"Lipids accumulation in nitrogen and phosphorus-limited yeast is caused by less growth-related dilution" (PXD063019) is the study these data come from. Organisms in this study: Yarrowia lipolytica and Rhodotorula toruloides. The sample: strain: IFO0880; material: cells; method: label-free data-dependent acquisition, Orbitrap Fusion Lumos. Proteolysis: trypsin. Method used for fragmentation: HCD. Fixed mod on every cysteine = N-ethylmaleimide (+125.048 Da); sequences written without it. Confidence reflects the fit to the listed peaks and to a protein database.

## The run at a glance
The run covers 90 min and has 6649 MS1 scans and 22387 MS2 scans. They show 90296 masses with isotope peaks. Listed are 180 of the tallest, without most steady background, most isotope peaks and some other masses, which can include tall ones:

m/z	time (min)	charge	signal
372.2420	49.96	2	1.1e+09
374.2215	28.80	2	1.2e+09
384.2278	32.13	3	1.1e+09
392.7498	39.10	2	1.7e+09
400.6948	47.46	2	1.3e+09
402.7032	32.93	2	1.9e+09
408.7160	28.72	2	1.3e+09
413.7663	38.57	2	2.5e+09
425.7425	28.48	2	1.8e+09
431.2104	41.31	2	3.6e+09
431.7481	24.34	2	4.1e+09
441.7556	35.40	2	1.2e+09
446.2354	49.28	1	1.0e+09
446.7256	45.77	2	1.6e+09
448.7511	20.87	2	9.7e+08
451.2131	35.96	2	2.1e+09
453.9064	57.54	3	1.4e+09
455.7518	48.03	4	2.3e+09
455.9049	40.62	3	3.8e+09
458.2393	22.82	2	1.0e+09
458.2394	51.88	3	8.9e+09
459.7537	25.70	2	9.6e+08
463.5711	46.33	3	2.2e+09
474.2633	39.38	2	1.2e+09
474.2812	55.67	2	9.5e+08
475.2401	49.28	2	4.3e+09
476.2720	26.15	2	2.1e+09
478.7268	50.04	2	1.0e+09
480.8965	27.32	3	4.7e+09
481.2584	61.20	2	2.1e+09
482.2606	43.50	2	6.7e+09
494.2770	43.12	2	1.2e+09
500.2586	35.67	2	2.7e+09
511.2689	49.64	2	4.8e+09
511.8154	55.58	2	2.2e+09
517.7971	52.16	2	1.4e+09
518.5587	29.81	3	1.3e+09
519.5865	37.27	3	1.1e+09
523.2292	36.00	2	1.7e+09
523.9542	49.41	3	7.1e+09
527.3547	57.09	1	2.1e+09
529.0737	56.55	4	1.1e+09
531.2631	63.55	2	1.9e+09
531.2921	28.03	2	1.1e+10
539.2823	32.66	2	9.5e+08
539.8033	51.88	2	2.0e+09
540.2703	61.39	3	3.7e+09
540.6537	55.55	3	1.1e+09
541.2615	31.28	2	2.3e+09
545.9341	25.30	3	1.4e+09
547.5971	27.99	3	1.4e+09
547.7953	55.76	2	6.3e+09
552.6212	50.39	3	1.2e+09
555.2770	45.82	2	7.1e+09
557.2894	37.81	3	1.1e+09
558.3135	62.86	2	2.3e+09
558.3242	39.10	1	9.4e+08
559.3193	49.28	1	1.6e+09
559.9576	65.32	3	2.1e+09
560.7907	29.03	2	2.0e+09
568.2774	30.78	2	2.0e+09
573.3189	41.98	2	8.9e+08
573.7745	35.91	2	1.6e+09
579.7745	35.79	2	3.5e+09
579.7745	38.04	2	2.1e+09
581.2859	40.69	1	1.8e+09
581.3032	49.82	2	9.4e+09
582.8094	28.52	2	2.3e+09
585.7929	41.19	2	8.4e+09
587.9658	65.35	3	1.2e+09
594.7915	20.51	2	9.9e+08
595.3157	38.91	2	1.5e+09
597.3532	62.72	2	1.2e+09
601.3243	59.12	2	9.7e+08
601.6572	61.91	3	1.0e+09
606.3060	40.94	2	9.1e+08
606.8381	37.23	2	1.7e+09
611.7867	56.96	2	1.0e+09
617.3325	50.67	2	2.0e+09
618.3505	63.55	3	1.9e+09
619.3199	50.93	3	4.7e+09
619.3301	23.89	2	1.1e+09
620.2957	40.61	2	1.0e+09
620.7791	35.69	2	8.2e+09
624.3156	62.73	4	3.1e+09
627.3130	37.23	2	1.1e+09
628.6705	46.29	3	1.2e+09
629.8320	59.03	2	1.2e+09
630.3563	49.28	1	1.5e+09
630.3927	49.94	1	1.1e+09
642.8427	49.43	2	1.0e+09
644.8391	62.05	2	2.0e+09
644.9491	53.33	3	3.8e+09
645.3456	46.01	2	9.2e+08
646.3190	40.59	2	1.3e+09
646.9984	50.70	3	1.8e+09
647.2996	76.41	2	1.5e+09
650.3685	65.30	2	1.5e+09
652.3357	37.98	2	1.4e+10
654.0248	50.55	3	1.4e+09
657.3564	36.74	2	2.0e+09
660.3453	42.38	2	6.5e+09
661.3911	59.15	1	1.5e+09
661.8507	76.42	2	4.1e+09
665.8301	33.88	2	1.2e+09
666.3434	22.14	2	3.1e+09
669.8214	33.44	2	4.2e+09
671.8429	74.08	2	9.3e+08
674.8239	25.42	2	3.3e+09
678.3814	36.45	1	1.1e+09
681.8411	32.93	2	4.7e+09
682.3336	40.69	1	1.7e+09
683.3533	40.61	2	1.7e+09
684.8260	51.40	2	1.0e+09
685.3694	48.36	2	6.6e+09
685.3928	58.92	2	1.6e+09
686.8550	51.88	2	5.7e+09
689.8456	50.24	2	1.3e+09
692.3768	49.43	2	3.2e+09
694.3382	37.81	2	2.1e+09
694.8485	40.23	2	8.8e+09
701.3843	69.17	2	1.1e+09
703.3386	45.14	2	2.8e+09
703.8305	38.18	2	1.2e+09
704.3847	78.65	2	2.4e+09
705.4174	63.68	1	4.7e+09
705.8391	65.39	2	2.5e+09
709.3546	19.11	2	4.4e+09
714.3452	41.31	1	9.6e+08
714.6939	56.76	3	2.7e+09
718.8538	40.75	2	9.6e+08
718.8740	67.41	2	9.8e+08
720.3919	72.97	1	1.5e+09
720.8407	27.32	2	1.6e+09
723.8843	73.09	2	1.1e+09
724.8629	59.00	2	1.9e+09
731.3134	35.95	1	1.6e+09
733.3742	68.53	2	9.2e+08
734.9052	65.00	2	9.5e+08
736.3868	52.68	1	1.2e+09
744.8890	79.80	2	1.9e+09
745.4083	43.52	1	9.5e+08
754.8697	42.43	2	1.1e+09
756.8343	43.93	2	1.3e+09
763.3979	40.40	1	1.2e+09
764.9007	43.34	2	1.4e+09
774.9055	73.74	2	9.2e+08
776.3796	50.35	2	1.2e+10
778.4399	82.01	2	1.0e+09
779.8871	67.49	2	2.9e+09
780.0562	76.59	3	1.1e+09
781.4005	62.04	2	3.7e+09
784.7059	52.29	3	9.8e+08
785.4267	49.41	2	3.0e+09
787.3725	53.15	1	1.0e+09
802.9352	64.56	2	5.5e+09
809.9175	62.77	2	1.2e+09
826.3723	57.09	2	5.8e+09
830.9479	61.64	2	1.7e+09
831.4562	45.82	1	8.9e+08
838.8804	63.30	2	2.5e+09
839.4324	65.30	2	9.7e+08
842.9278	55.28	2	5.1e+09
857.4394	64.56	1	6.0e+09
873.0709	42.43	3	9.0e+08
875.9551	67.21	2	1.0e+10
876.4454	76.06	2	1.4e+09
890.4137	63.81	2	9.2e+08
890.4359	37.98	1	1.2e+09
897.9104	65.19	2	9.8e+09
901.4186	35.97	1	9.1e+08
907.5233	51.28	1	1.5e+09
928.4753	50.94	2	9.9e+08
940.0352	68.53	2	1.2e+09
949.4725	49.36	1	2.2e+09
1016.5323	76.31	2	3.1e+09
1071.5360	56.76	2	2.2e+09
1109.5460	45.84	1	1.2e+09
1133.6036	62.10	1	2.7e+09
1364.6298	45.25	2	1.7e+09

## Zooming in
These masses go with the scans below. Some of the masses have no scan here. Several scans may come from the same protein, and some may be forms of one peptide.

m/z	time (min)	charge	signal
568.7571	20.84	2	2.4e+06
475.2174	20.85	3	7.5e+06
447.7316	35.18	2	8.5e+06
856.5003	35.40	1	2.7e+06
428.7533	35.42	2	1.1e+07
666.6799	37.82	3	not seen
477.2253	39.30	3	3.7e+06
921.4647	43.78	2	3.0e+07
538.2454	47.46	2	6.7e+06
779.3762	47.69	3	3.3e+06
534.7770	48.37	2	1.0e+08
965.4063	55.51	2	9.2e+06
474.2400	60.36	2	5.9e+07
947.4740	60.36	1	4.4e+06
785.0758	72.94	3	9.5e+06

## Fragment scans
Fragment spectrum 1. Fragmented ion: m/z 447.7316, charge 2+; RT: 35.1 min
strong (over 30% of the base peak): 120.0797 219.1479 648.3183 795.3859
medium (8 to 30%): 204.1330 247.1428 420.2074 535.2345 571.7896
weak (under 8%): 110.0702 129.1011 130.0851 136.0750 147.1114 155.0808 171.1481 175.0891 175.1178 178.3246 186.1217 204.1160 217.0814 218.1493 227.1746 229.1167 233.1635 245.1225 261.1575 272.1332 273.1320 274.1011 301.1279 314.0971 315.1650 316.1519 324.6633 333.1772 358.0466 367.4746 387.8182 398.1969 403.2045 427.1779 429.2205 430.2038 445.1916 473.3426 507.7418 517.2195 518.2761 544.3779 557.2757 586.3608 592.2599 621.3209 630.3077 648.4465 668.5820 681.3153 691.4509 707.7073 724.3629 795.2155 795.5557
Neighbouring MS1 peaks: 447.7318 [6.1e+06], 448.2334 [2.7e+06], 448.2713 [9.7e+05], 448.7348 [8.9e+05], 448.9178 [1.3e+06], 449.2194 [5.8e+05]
Matched peaks: 147.1114 = y1, 204.1330 = y2, 333.1772 = y3, 420.2074 = y4, 535.2345 = y5, 648.3183 = y6, 324.6633 = y6++, 795.3859 = y7, 398.1969 = y7++, 247.1428 = b2, 129.1011 = y1-H2O, 130.0851 = y1-NH3, 186.1217 = y2-H2O, 315.1650 = y3-H2O, 316.1519 = y3-NH3, 517.2195 = y5-H2O, 630.3077 = y6-H2O, 219.1479 = a2, 217.0814 = int SE, 229.1167 = int LD, 233.1635 = int FL-CO, 261.1575 = int FL, 274.1011 = int SEG, 445.1916 = int LDSE, 120.0797 = immonium F
Likeliest peptide: VFLDSEGK
Reliability: very high

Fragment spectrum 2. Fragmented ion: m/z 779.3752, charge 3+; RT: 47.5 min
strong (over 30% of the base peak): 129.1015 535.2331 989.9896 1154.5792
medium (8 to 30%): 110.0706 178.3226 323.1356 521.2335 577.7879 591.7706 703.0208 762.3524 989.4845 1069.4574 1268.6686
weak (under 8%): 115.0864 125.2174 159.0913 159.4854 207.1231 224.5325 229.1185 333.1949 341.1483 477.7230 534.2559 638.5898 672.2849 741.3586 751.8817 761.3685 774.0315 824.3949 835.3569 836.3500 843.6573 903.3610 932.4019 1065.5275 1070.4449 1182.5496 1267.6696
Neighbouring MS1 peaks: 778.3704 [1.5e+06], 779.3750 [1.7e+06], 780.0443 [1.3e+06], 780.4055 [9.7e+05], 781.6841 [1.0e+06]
Matched peaks: 1154.5792 = y11, 577.7879 = y11++, 1267.6696 = y12, 989.4845 = y18++, 672.2849 = b6, 835.3569 = b7, 932.4019 = b8, 1069.4574 = b9, 535.2331 = b9++, 1182.5496 = b10, 591.7706 = b10++, 341.1483 = b3-H2O, 110.0706 = immonium H, 1268.6686 = y12 isotope
Likeliest peptide: DDKPESYPHIPLNRPGTAEEA
Reliability: high

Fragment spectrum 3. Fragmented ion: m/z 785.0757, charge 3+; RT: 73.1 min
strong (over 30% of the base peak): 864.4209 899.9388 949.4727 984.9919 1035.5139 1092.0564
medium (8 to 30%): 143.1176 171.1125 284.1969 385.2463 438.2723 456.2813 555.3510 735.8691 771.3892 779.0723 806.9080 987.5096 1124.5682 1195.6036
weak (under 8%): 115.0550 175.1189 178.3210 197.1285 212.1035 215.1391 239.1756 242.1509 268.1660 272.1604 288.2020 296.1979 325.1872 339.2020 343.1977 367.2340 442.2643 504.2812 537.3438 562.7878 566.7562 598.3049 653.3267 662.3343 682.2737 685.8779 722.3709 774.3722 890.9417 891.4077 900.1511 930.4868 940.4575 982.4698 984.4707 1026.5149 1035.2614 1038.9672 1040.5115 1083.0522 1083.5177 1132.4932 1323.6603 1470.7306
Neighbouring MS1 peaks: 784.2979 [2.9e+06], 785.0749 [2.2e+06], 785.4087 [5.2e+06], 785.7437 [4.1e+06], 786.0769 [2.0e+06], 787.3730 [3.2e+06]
Matched peaks: 175.1189 = y1, 288.2020 = y2, 504.2812 = y4, 930.4868 = y8, 987.5096 = y9, 1124.5682 = y10, 562.7878 = y10++, 1195.6036 = y11, 598.3049 = y11++, 1323.6603 = y12, 662.3343 = y12++, 1470.7306 = y13, 735.8691 = y13++, 771.3892 = y14++, 806.9080 = y15++, 864.4209 = y16++, 899.9388 = y17++, 949.4727 = y18++, 984.9919 = y19++, 1035.5139 = y20++, 1092.0564 = y21++, 171.1125 = b2, 284.1969 = b3, 385.2463 = b4, 456.2813 = b5, 555.3510 = b6, 653.3267 = y12-H2O++, 890.9417 = y17-H2O++, 1026.5149 = y20-H2O++, 1083.0522 = y21-H2O++, 367.2340 = b4-H2O, 438.2723 = b5-H2O, 537.3438 = b6-H2O, 143.1176 = a2, 779.0723 = prec-H2O+++, 197.1285 = int LT-H2O, 215.1391 = int LT, 242.1509 = int AVA, 272.1604 = int TAV, 343.1977 = int TAVA
Likeliest peptide: AVLTAVADAAFQAHGPETVSEIR
Reliability: very high

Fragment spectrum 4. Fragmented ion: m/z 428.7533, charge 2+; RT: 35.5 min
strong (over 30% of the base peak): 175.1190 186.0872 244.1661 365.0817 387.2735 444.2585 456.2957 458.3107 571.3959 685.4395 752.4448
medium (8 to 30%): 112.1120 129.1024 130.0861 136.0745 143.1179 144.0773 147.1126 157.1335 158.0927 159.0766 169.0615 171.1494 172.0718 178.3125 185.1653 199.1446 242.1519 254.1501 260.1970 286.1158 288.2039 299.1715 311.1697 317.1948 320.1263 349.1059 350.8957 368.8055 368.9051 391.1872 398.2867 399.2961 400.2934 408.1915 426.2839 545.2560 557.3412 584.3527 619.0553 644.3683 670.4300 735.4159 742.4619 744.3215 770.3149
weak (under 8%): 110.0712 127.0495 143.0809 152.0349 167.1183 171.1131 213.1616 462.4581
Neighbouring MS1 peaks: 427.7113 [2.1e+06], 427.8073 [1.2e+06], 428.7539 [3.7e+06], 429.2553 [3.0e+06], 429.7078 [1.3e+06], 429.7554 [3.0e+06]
Matched peaks: 175.1190 = y1, 288.2039 = y2, 387.2735 = y3, 458.3107 = y4, 571.3959 = y5, 685.4395 = y6, 742.4619 = y7, 172.0718 = b2, 286.1158 = b3, 158.0927 = y1-NH3, 144.0773 = a2, 299.1715 = int NLA
Likeliest peptide: NGNLAVIR
Reliability: very high

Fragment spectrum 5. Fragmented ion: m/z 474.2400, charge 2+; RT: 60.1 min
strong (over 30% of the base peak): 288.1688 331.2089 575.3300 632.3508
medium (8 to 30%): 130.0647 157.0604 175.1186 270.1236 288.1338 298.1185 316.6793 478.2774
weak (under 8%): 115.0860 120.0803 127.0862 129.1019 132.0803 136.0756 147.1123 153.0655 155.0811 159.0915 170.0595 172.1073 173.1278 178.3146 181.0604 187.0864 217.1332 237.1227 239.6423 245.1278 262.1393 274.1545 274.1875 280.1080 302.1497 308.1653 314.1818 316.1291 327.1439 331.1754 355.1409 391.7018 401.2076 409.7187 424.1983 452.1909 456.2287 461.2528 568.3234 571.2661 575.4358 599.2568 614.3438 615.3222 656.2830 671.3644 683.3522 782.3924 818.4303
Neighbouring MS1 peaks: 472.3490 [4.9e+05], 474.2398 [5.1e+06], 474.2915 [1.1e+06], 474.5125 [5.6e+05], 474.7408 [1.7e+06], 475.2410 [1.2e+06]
Matched peaks: 175.1186 = y1, 274.1875 = y2, 331.2089 = y3, 478.2774 = y4, 239.6423 = y4++, 575.3300 = y5, 288.1688 = y5++, 632.3508 = y6, 316.6793 = y6++, 818.4303 = y7, 409.7187 = y7++, 316.1291 = b2, 314.1818 = y3-NH3, 461.2528 = y4-NH3, 615.3222 = y6-NH3, 308.1653 = y6-NH3++, 401.2076 = y7-NH3++, 298.1185 = b2-H2O, 355.1409 = b3-H2O, 452.1909 = b4-H2O, 599.2568 = b5-H2O, 656.2830 = b6-H2O, 288.1338 = a2, 127.0862 = int GP-CO, 155.0811 = int GP, 217.1332 = int PF-CO, 245.1278 = int PF, 302.1497 = int GPF, 120.0803 = immonium F, 159.0915 = immonium W
Likeliest peptide: EWGPFGVR
Reliability: very high

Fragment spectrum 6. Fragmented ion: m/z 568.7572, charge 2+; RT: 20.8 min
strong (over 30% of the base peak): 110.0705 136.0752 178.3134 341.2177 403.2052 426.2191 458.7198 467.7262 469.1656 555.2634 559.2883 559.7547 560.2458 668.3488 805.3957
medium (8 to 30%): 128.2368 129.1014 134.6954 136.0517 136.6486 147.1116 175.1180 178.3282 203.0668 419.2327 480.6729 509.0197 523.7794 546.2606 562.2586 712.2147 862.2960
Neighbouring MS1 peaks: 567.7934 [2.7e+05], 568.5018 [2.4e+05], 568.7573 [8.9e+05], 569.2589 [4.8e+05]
Matched peaks: 175.1180 = y1, 426.2191 = y3, 555.2634 = y4, 668.3488 = y5, 805.3957 = y6, 403.2052 = y6++, 467.7262 = y7++, 203.0668 = b2, 469.1656 = b4, 458.7198 = y7-H2O++, 559.7547 = prec-H2O++, 560.2458 = prec-NH3++, 110.0705 = immonium H
Likeliest peptide: SDEHLEHNR
Reliability: very high

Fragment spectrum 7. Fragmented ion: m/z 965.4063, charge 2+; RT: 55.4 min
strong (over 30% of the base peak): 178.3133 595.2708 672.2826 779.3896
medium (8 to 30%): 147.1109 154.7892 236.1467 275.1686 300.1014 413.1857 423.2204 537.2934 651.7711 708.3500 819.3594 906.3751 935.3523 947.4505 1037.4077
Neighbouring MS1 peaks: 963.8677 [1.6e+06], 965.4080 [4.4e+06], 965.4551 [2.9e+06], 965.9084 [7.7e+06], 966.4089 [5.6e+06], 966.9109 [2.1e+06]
Matched peaks: 147.1109 = y1, 275.1686 = y3, 906.3751 = y8, 1037.4077 = y9, 651.7711 = y11++, 300.1014 = b2, 413.1857 = b3
Likeliest peptide: CAIGSAHQMGSCQMGAK
Reliability: high

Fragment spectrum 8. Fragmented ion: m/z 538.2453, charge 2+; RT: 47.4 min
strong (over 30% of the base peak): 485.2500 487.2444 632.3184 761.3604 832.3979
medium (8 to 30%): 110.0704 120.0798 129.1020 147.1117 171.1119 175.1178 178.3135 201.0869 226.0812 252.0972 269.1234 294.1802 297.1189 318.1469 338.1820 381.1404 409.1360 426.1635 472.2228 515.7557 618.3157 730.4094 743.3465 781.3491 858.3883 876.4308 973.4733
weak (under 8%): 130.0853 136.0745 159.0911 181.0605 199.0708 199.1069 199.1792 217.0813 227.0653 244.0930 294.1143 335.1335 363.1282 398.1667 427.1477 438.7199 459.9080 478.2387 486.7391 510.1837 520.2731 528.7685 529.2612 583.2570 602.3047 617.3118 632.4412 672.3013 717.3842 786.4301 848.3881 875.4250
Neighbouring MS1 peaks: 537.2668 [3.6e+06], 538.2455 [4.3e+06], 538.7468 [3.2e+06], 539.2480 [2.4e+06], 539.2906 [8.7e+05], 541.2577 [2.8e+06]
Matched peaks: 175.1178 = y1, 338.1820 = y2, 485.2500 = y3, 632.3184 = y4, 761.3604 = y5, 832.3979 = y6, 244.0930 = b2, 743.3465 = y5-H2O, 226.0812 = b2-H2O, 227.0653 = b2-NH3, 297.1189 = b3-H2O, 426.1635 = b4-H2O, 427.1477 = b4-NH3, 201.0869 = int AE, 120.0798 = immonium F, 136.0745 = immonium Y
Likeliest peptide: ENAEFFYR
Reliability: very high

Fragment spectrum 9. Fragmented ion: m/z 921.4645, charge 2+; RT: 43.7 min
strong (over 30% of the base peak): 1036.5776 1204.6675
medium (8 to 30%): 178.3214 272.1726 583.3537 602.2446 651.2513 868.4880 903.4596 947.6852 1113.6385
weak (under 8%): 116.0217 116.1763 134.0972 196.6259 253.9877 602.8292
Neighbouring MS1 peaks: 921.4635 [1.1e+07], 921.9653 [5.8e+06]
Matched peaks: 272.1726 = y2, 583.3537 = y5, 868.4880 = y8, 1036.5776 = y10, 1204.6675 = y12
Likeliest peptide: SSSTSSTPAPAPSTPTIPR
Reliability: high

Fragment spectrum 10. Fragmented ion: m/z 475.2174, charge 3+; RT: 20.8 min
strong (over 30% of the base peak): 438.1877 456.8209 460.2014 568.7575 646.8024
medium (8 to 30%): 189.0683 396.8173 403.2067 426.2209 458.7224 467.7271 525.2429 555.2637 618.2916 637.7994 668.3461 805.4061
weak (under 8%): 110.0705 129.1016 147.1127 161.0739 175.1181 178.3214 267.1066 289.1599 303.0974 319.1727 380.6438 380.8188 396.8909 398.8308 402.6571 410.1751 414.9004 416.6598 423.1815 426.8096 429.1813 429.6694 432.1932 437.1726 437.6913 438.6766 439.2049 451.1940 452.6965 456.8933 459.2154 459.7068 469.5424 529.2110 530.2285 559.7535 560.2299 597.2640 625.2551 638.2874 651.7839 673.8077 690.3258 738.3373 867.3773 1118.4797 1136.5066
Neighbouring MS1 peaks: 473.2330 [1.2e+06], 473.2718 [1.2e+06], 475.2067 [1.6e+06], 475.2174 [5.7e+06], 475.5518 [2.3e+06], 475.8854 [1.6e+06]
Compared with scan 6, this peptide measures about 287.13 Da heavier. The two peak together, so the shorter may have broken off the longer in the ion source. Shared peaks include scan 6's y1, y3, y4, y5, y6, y6++ and y7++.
Matched peaks: 175.1181 = y1, 289.1599 = y2, 426.2209 = y3, 555.2637 = y4, 668.3461 = y5, 805.4061 = y6, 403.2067 = y6++, 467.7271 = y7++, 525.2429 = y8++, 1136.5066 = y9, 568.7575 = y9++, 618.2916 = y10++, 646.8024 = y11++, 189.0683 = b2, 458.7224 = y7-H2O++, 459.2154 = y7-NH3++, 559.7535 = y9-H2O++, 637.7994 = y11-H2O++, 638.2874 = y11-NH3++, 161.0739 = a2, 469.5424 = prec-NH3+++, 267.1066 = int EH, 110.0705 = immonium H
Likeliest peptide: MGVSDEHLEHNR
Reliability: very high

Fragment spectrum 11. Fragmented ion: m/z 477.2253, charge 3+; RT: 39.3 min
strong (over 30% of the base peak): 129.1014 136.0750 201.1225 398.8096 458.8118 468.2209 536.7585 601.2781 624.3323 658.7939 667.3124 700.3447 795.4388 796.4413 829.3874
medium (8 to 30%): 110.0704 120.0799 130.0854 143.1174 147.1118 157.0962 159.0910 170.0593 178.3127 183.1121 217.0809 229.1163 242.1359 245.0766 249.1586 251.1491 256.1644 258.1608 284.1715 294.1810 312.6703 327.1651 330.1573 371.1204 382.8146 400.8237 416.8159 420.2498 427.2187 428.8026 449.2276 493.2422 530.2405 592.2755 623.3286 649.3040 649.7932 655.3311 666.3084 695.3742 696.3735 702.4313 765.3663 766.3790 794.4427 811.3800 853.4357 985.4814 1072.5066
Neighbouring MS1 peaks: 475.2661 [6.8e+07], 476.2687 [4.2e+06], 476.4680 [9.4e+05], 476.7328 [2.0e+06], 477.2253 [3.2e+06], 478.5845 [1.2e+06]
Matched peaks: none
Likeliest peptide: no reliable match

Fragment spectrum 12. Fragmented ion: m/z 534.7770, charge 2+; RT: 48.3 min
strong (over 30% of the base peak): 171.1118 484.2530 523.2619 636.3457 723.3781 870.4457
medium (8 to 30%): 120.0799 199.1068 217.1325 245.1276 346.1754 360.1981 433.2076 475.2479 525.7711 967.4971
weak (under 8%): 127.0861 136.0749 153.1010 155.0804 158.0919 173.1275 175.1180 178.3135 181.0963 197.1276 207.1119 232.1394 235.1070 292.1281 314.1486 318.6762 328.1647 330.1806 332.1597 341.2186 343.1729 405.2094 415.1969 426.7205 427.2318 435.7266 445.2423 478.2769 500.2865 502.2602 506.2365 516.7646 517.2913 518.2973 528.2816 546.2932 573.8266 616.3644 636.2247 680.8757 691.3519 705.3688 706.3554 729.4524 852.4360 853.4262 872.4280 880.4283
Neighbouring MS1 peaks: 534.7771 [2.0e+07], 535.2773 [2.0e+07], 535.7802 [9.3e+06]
Matched peaks: 175.1180 = y1, 232.1394 = y2, 360.1981 = y3, 523.2619 = y4, 636.3457 = y5, 318.6762 = y5++, 723.3781 = y6, 870.4457 = y7, 435.7266 = y7++, 967.4971 = y8, 484.2530 = y8++, 199.1068 = b2, 346.1754 = b3, 433.2076 = b4, 546.2932 = b5, 158.0919 = y1-NH3, 343.1729 = y3-NH3, 506.2365 = y4-NH3, 705.3688 = y6-H2O, 706.3554 = y6-NH3, 852.4360 = y7-H2O, 853.4262 = y7-NH3, 426.7205 = y7-H2O++, 475.2479 = y8-H2O++, 181.0963 = b2-H2O, 328.1647 = b3-H2O, 415.1969 = b4-H2O, 528.2816 = b5-H2O, 171.1118 = a2, 405.2094 = a4, 518.2973 = a5, 525.7711 = prec-H2O++, 207.1119 = int FS-CO, 217.1325 = int PF-CO, 235.1070 = int FS, 245.1276 = int PF, 292.1281 = int YQ, 314.1486 = int PFS-H2O, 332.1597 = int PFS, 445.2423 = int PFSI, 120.0799 = immonium F, 136.0749 = immonium Y
Likeliest peptide: TPFSIYQGR
Reliability: very high

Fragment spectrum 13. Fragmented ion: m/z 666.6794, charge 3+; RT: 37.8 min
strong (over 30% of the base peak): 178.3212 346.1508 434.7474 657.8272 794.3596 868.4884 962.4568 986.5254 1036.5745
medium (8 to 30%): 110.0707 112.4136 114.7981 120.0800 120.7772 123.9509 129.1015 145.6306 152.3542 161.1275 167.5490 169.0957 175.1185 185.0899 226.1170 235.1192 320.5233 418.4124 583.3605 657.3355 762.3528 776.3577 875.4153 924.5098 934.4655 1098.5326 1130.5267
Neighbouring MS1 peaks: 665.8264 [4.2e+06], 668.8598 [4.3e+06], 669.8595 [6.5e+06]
Compared with scan 9, this peptide measures about 156.10 Da heavier. Shared peaks include that scan's y5, y8 and y10.
Matched peaks: 175.1185 = y1, 583.3605 = y5, 868.4884 = y8, 434.7474 = y8++, 1036.5745 = y10, 794.3596 = b8, 962.4568 = b10, 1130.5267 = b12, 657.8272 = b14++, 776.3577 = b8-H2O, 169.0957 = int PA, 185.0899 = int PS
Likeliest peptide: RSSSTSSTPAPAPSTPTIPR
Reliability: high

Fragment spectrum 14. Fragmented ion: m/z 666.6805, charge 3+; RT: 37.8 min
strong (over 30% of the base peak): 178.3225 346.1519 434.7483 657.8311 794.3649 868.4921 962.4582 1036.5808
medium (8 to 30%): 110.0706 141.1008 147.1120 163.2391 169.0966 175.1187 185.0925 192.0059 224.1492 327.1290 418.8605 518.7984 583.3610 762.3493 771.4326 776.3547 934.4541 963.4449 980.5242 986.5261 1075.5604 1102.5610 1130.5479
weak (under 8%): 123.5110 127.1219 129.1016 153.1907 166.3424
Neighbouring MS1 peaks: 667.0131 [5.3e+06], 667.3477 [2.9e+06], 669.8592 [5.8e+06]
Same precursor as scan 13 and at about the same time. Shared peaks include scan 13's b8, b10, b12, y1, y5, y8, y8++ and y10.
Matched peaks: 175.1187 = y1, 583.3610 = y5, 771.4326 = y7, 868.4921 = y8, 434.7483 = y8++, 1036.5808 = y10, 518.7984 = y10++, 794.3649 = b8, 962.4582 = b10, 1130.5479 = b12, 776.3547 = b8-H2O, 141.1008 = int PA-CO, 169.0966 = int PA, 185.0925 = int PS
Likeliest peptide: RSSSTSSTPAPAPSTPTIPR
Reliability: high

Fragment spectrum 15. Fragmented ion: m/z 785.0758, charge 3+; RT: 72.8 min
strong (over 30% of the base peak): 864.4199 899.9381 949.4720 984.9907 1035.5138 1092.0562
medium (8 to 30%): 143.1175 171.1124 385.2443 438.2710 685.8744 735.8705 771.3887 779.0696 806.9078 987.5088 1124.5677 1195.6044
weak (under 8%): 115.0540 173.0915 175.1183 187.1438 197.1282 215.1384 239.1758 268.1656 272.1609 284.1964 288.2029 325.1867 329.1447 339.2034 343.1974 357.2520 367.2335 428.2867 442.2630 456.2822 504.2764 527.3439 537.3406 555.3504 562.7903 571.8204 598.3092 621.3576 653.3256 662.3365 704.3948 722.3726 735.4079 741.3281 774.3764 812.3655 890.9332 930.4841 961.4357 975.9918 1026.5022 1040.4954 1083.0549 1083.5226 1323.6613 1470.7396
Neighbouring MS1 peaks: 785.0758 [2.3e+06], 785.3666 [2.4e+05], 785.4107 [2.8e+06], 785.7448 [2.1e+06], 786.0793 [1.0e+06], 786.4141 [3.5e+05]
The same precursor as scan 3 and at about the same time. The peaks in common include that scan's y14++, y15++, y16++, y17++, y18++, y19++, y20++ and y21++.
Matched peaks: 175.1183 = y1, 288.2029 = y2, 504.2764 = y4, 704.3948 = y6, 930.4841 = y8, 987.5088 = y9, 1124.5677 = y10, 562.7903 = y10++, 1195.6044 = y11, 598.3092 = y11++, 1323.6613 = y12, 662.3365 = y12++, 1470.7396 = y13, 735.8705 = y13++, 771.3887 = y14++, 806.9078 = y15++, 864.4199 = y16++, 899.9381 = y17++, 949.4720 = y18++, 984.9907 = y19++, 1035.5138 = y20++, 1092.0562 = y21++, 171.1124 = b2, 284.1964 = b3, 385.2443 = b4, 456.2822 = b5, 555.3504 = b6, 653.3256 = y12-H2O++, 890.9332 = y17-H2O++, 975.9918 = y19-H2O++, 1026.5022 = y20-H2O++, 1083.0549 = y21-H2O++, 367.2335 = b4-H2O, 438.2710 = b5-H2O, 537.3406 = b6-H2O, 143.1175 = a2, 357.2520 = a4, 428.2867 = a5, 779.0696 = prec-H2O+++, 173.0915 = int TA, 187.1438 = int LT-CO, 197.1282 = int LT-H2O, 215.1384 = int LT, 272.1609 = int TAV, 329.1447 = int ADAA, 343.1974 = int TAVA
Likeliest peptide: AVLTAVADAAFQAHGPETVSEIR
Reliability: very high

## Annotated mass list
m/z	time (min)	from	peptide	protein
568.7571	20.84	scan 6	SDEHLEHNR	Long-chain-alcohol oxidase (A0A0K3CSI3)
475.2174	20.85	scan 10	MGVSDEHLEHNR	Long-chain-alcohol oxidase (A0A0K3CSI3)
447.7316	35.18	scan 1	VFLDSEGK	Long-chain-alcohol oxidase (A0A0K3CSI3)
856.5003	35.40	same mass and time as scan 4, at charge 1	NGNLAVIR	Long-chain-alcohol oxidase (A0A0K3CSI3)
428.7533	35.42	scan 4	NGNLAVIR	Long-chain-alcohol oxidase (A0A0K3CSI3)
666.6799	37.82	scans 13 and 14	RSSSTSSTPAPAPSTPTIPR	mRNA-capping enzyme subunit beta (A0A0K3CMJ2)
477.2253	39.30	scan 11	unlabelled	-
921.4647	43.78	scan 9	SSSTSSTPAPAPSTPTIPR	mRNA-capping enzyme subunit beta (A0A0K3CMJ2)
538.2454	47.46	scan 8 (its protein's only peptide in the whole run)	ENAEFFYR	FGENESH: predicted gene_12.56 protein (A0A0K3CNI9) (rests on one peptide)
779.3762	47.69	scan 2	DDKPESYPHIPLNRPGTAEEA	3-oxoacyl-[acyl-carrier-protein] reductase (A0A2S9ZZ46)
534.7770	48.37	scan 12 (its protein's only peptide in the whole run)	TPFSIYQGR	BY PROTMAP: gi|472580647|gb|EMS18431.1| aryl-alcohol dehydrogenase [Rhodosporidium toruloides NP11] gi|647397134|emb|CDR39928.1| RHTO0S04e12156g1_1 [Rhodosporidium toruloides] (A0A0K3CIH7) (rests on one peptide)
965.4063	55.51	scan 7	CAIGSAHQMGSCQMGAK	Long-chain-alcohol oxidase (A0A0K3CSI3)
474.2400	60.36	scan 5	EWGPFGVR	3-oxoacyl-[acyl-carrier-protein] reductase (A0A2S9ZZ46)
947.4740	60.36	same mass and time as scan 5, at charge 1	EWGPFGVR	3-oxoacyl-[acyl-carrier-protein] reductase (A0A2S9ZZ46)
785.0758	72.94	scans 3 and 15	AVLTAVADAAFQAHGPETVSEIR	Long-chain-alcohol oxidase (A0A0K3CSI3)

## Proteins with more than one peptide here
- Scans 1, 3, 4, 6, 7, 10 and 15: 6 peptides of Long-chain-alcohol oxidase (FGENESH: predicted gene_12.167, A0A0K3CSI3). These scans cover residues 12-34, 311-322, 428-435, 558-565 and 640-656 of its 721 residues.
- Scans 2 and 5: 2 peptides of 3-oxoacyl-[acyl-carrier-protein] reductase (AAT19DRAFT_10551, A0A2S9ZZ46). These scans cover residues 200-207 and 249-269 of its 297 residues.
- Scans 9, 13 and 14: 2 peptides of mRNA-capping enzyme subunit beta (FGENESH: predicted gene_15.21, A0A0K3CMJ2). These scans cover residues 161-180 of its 481 residues.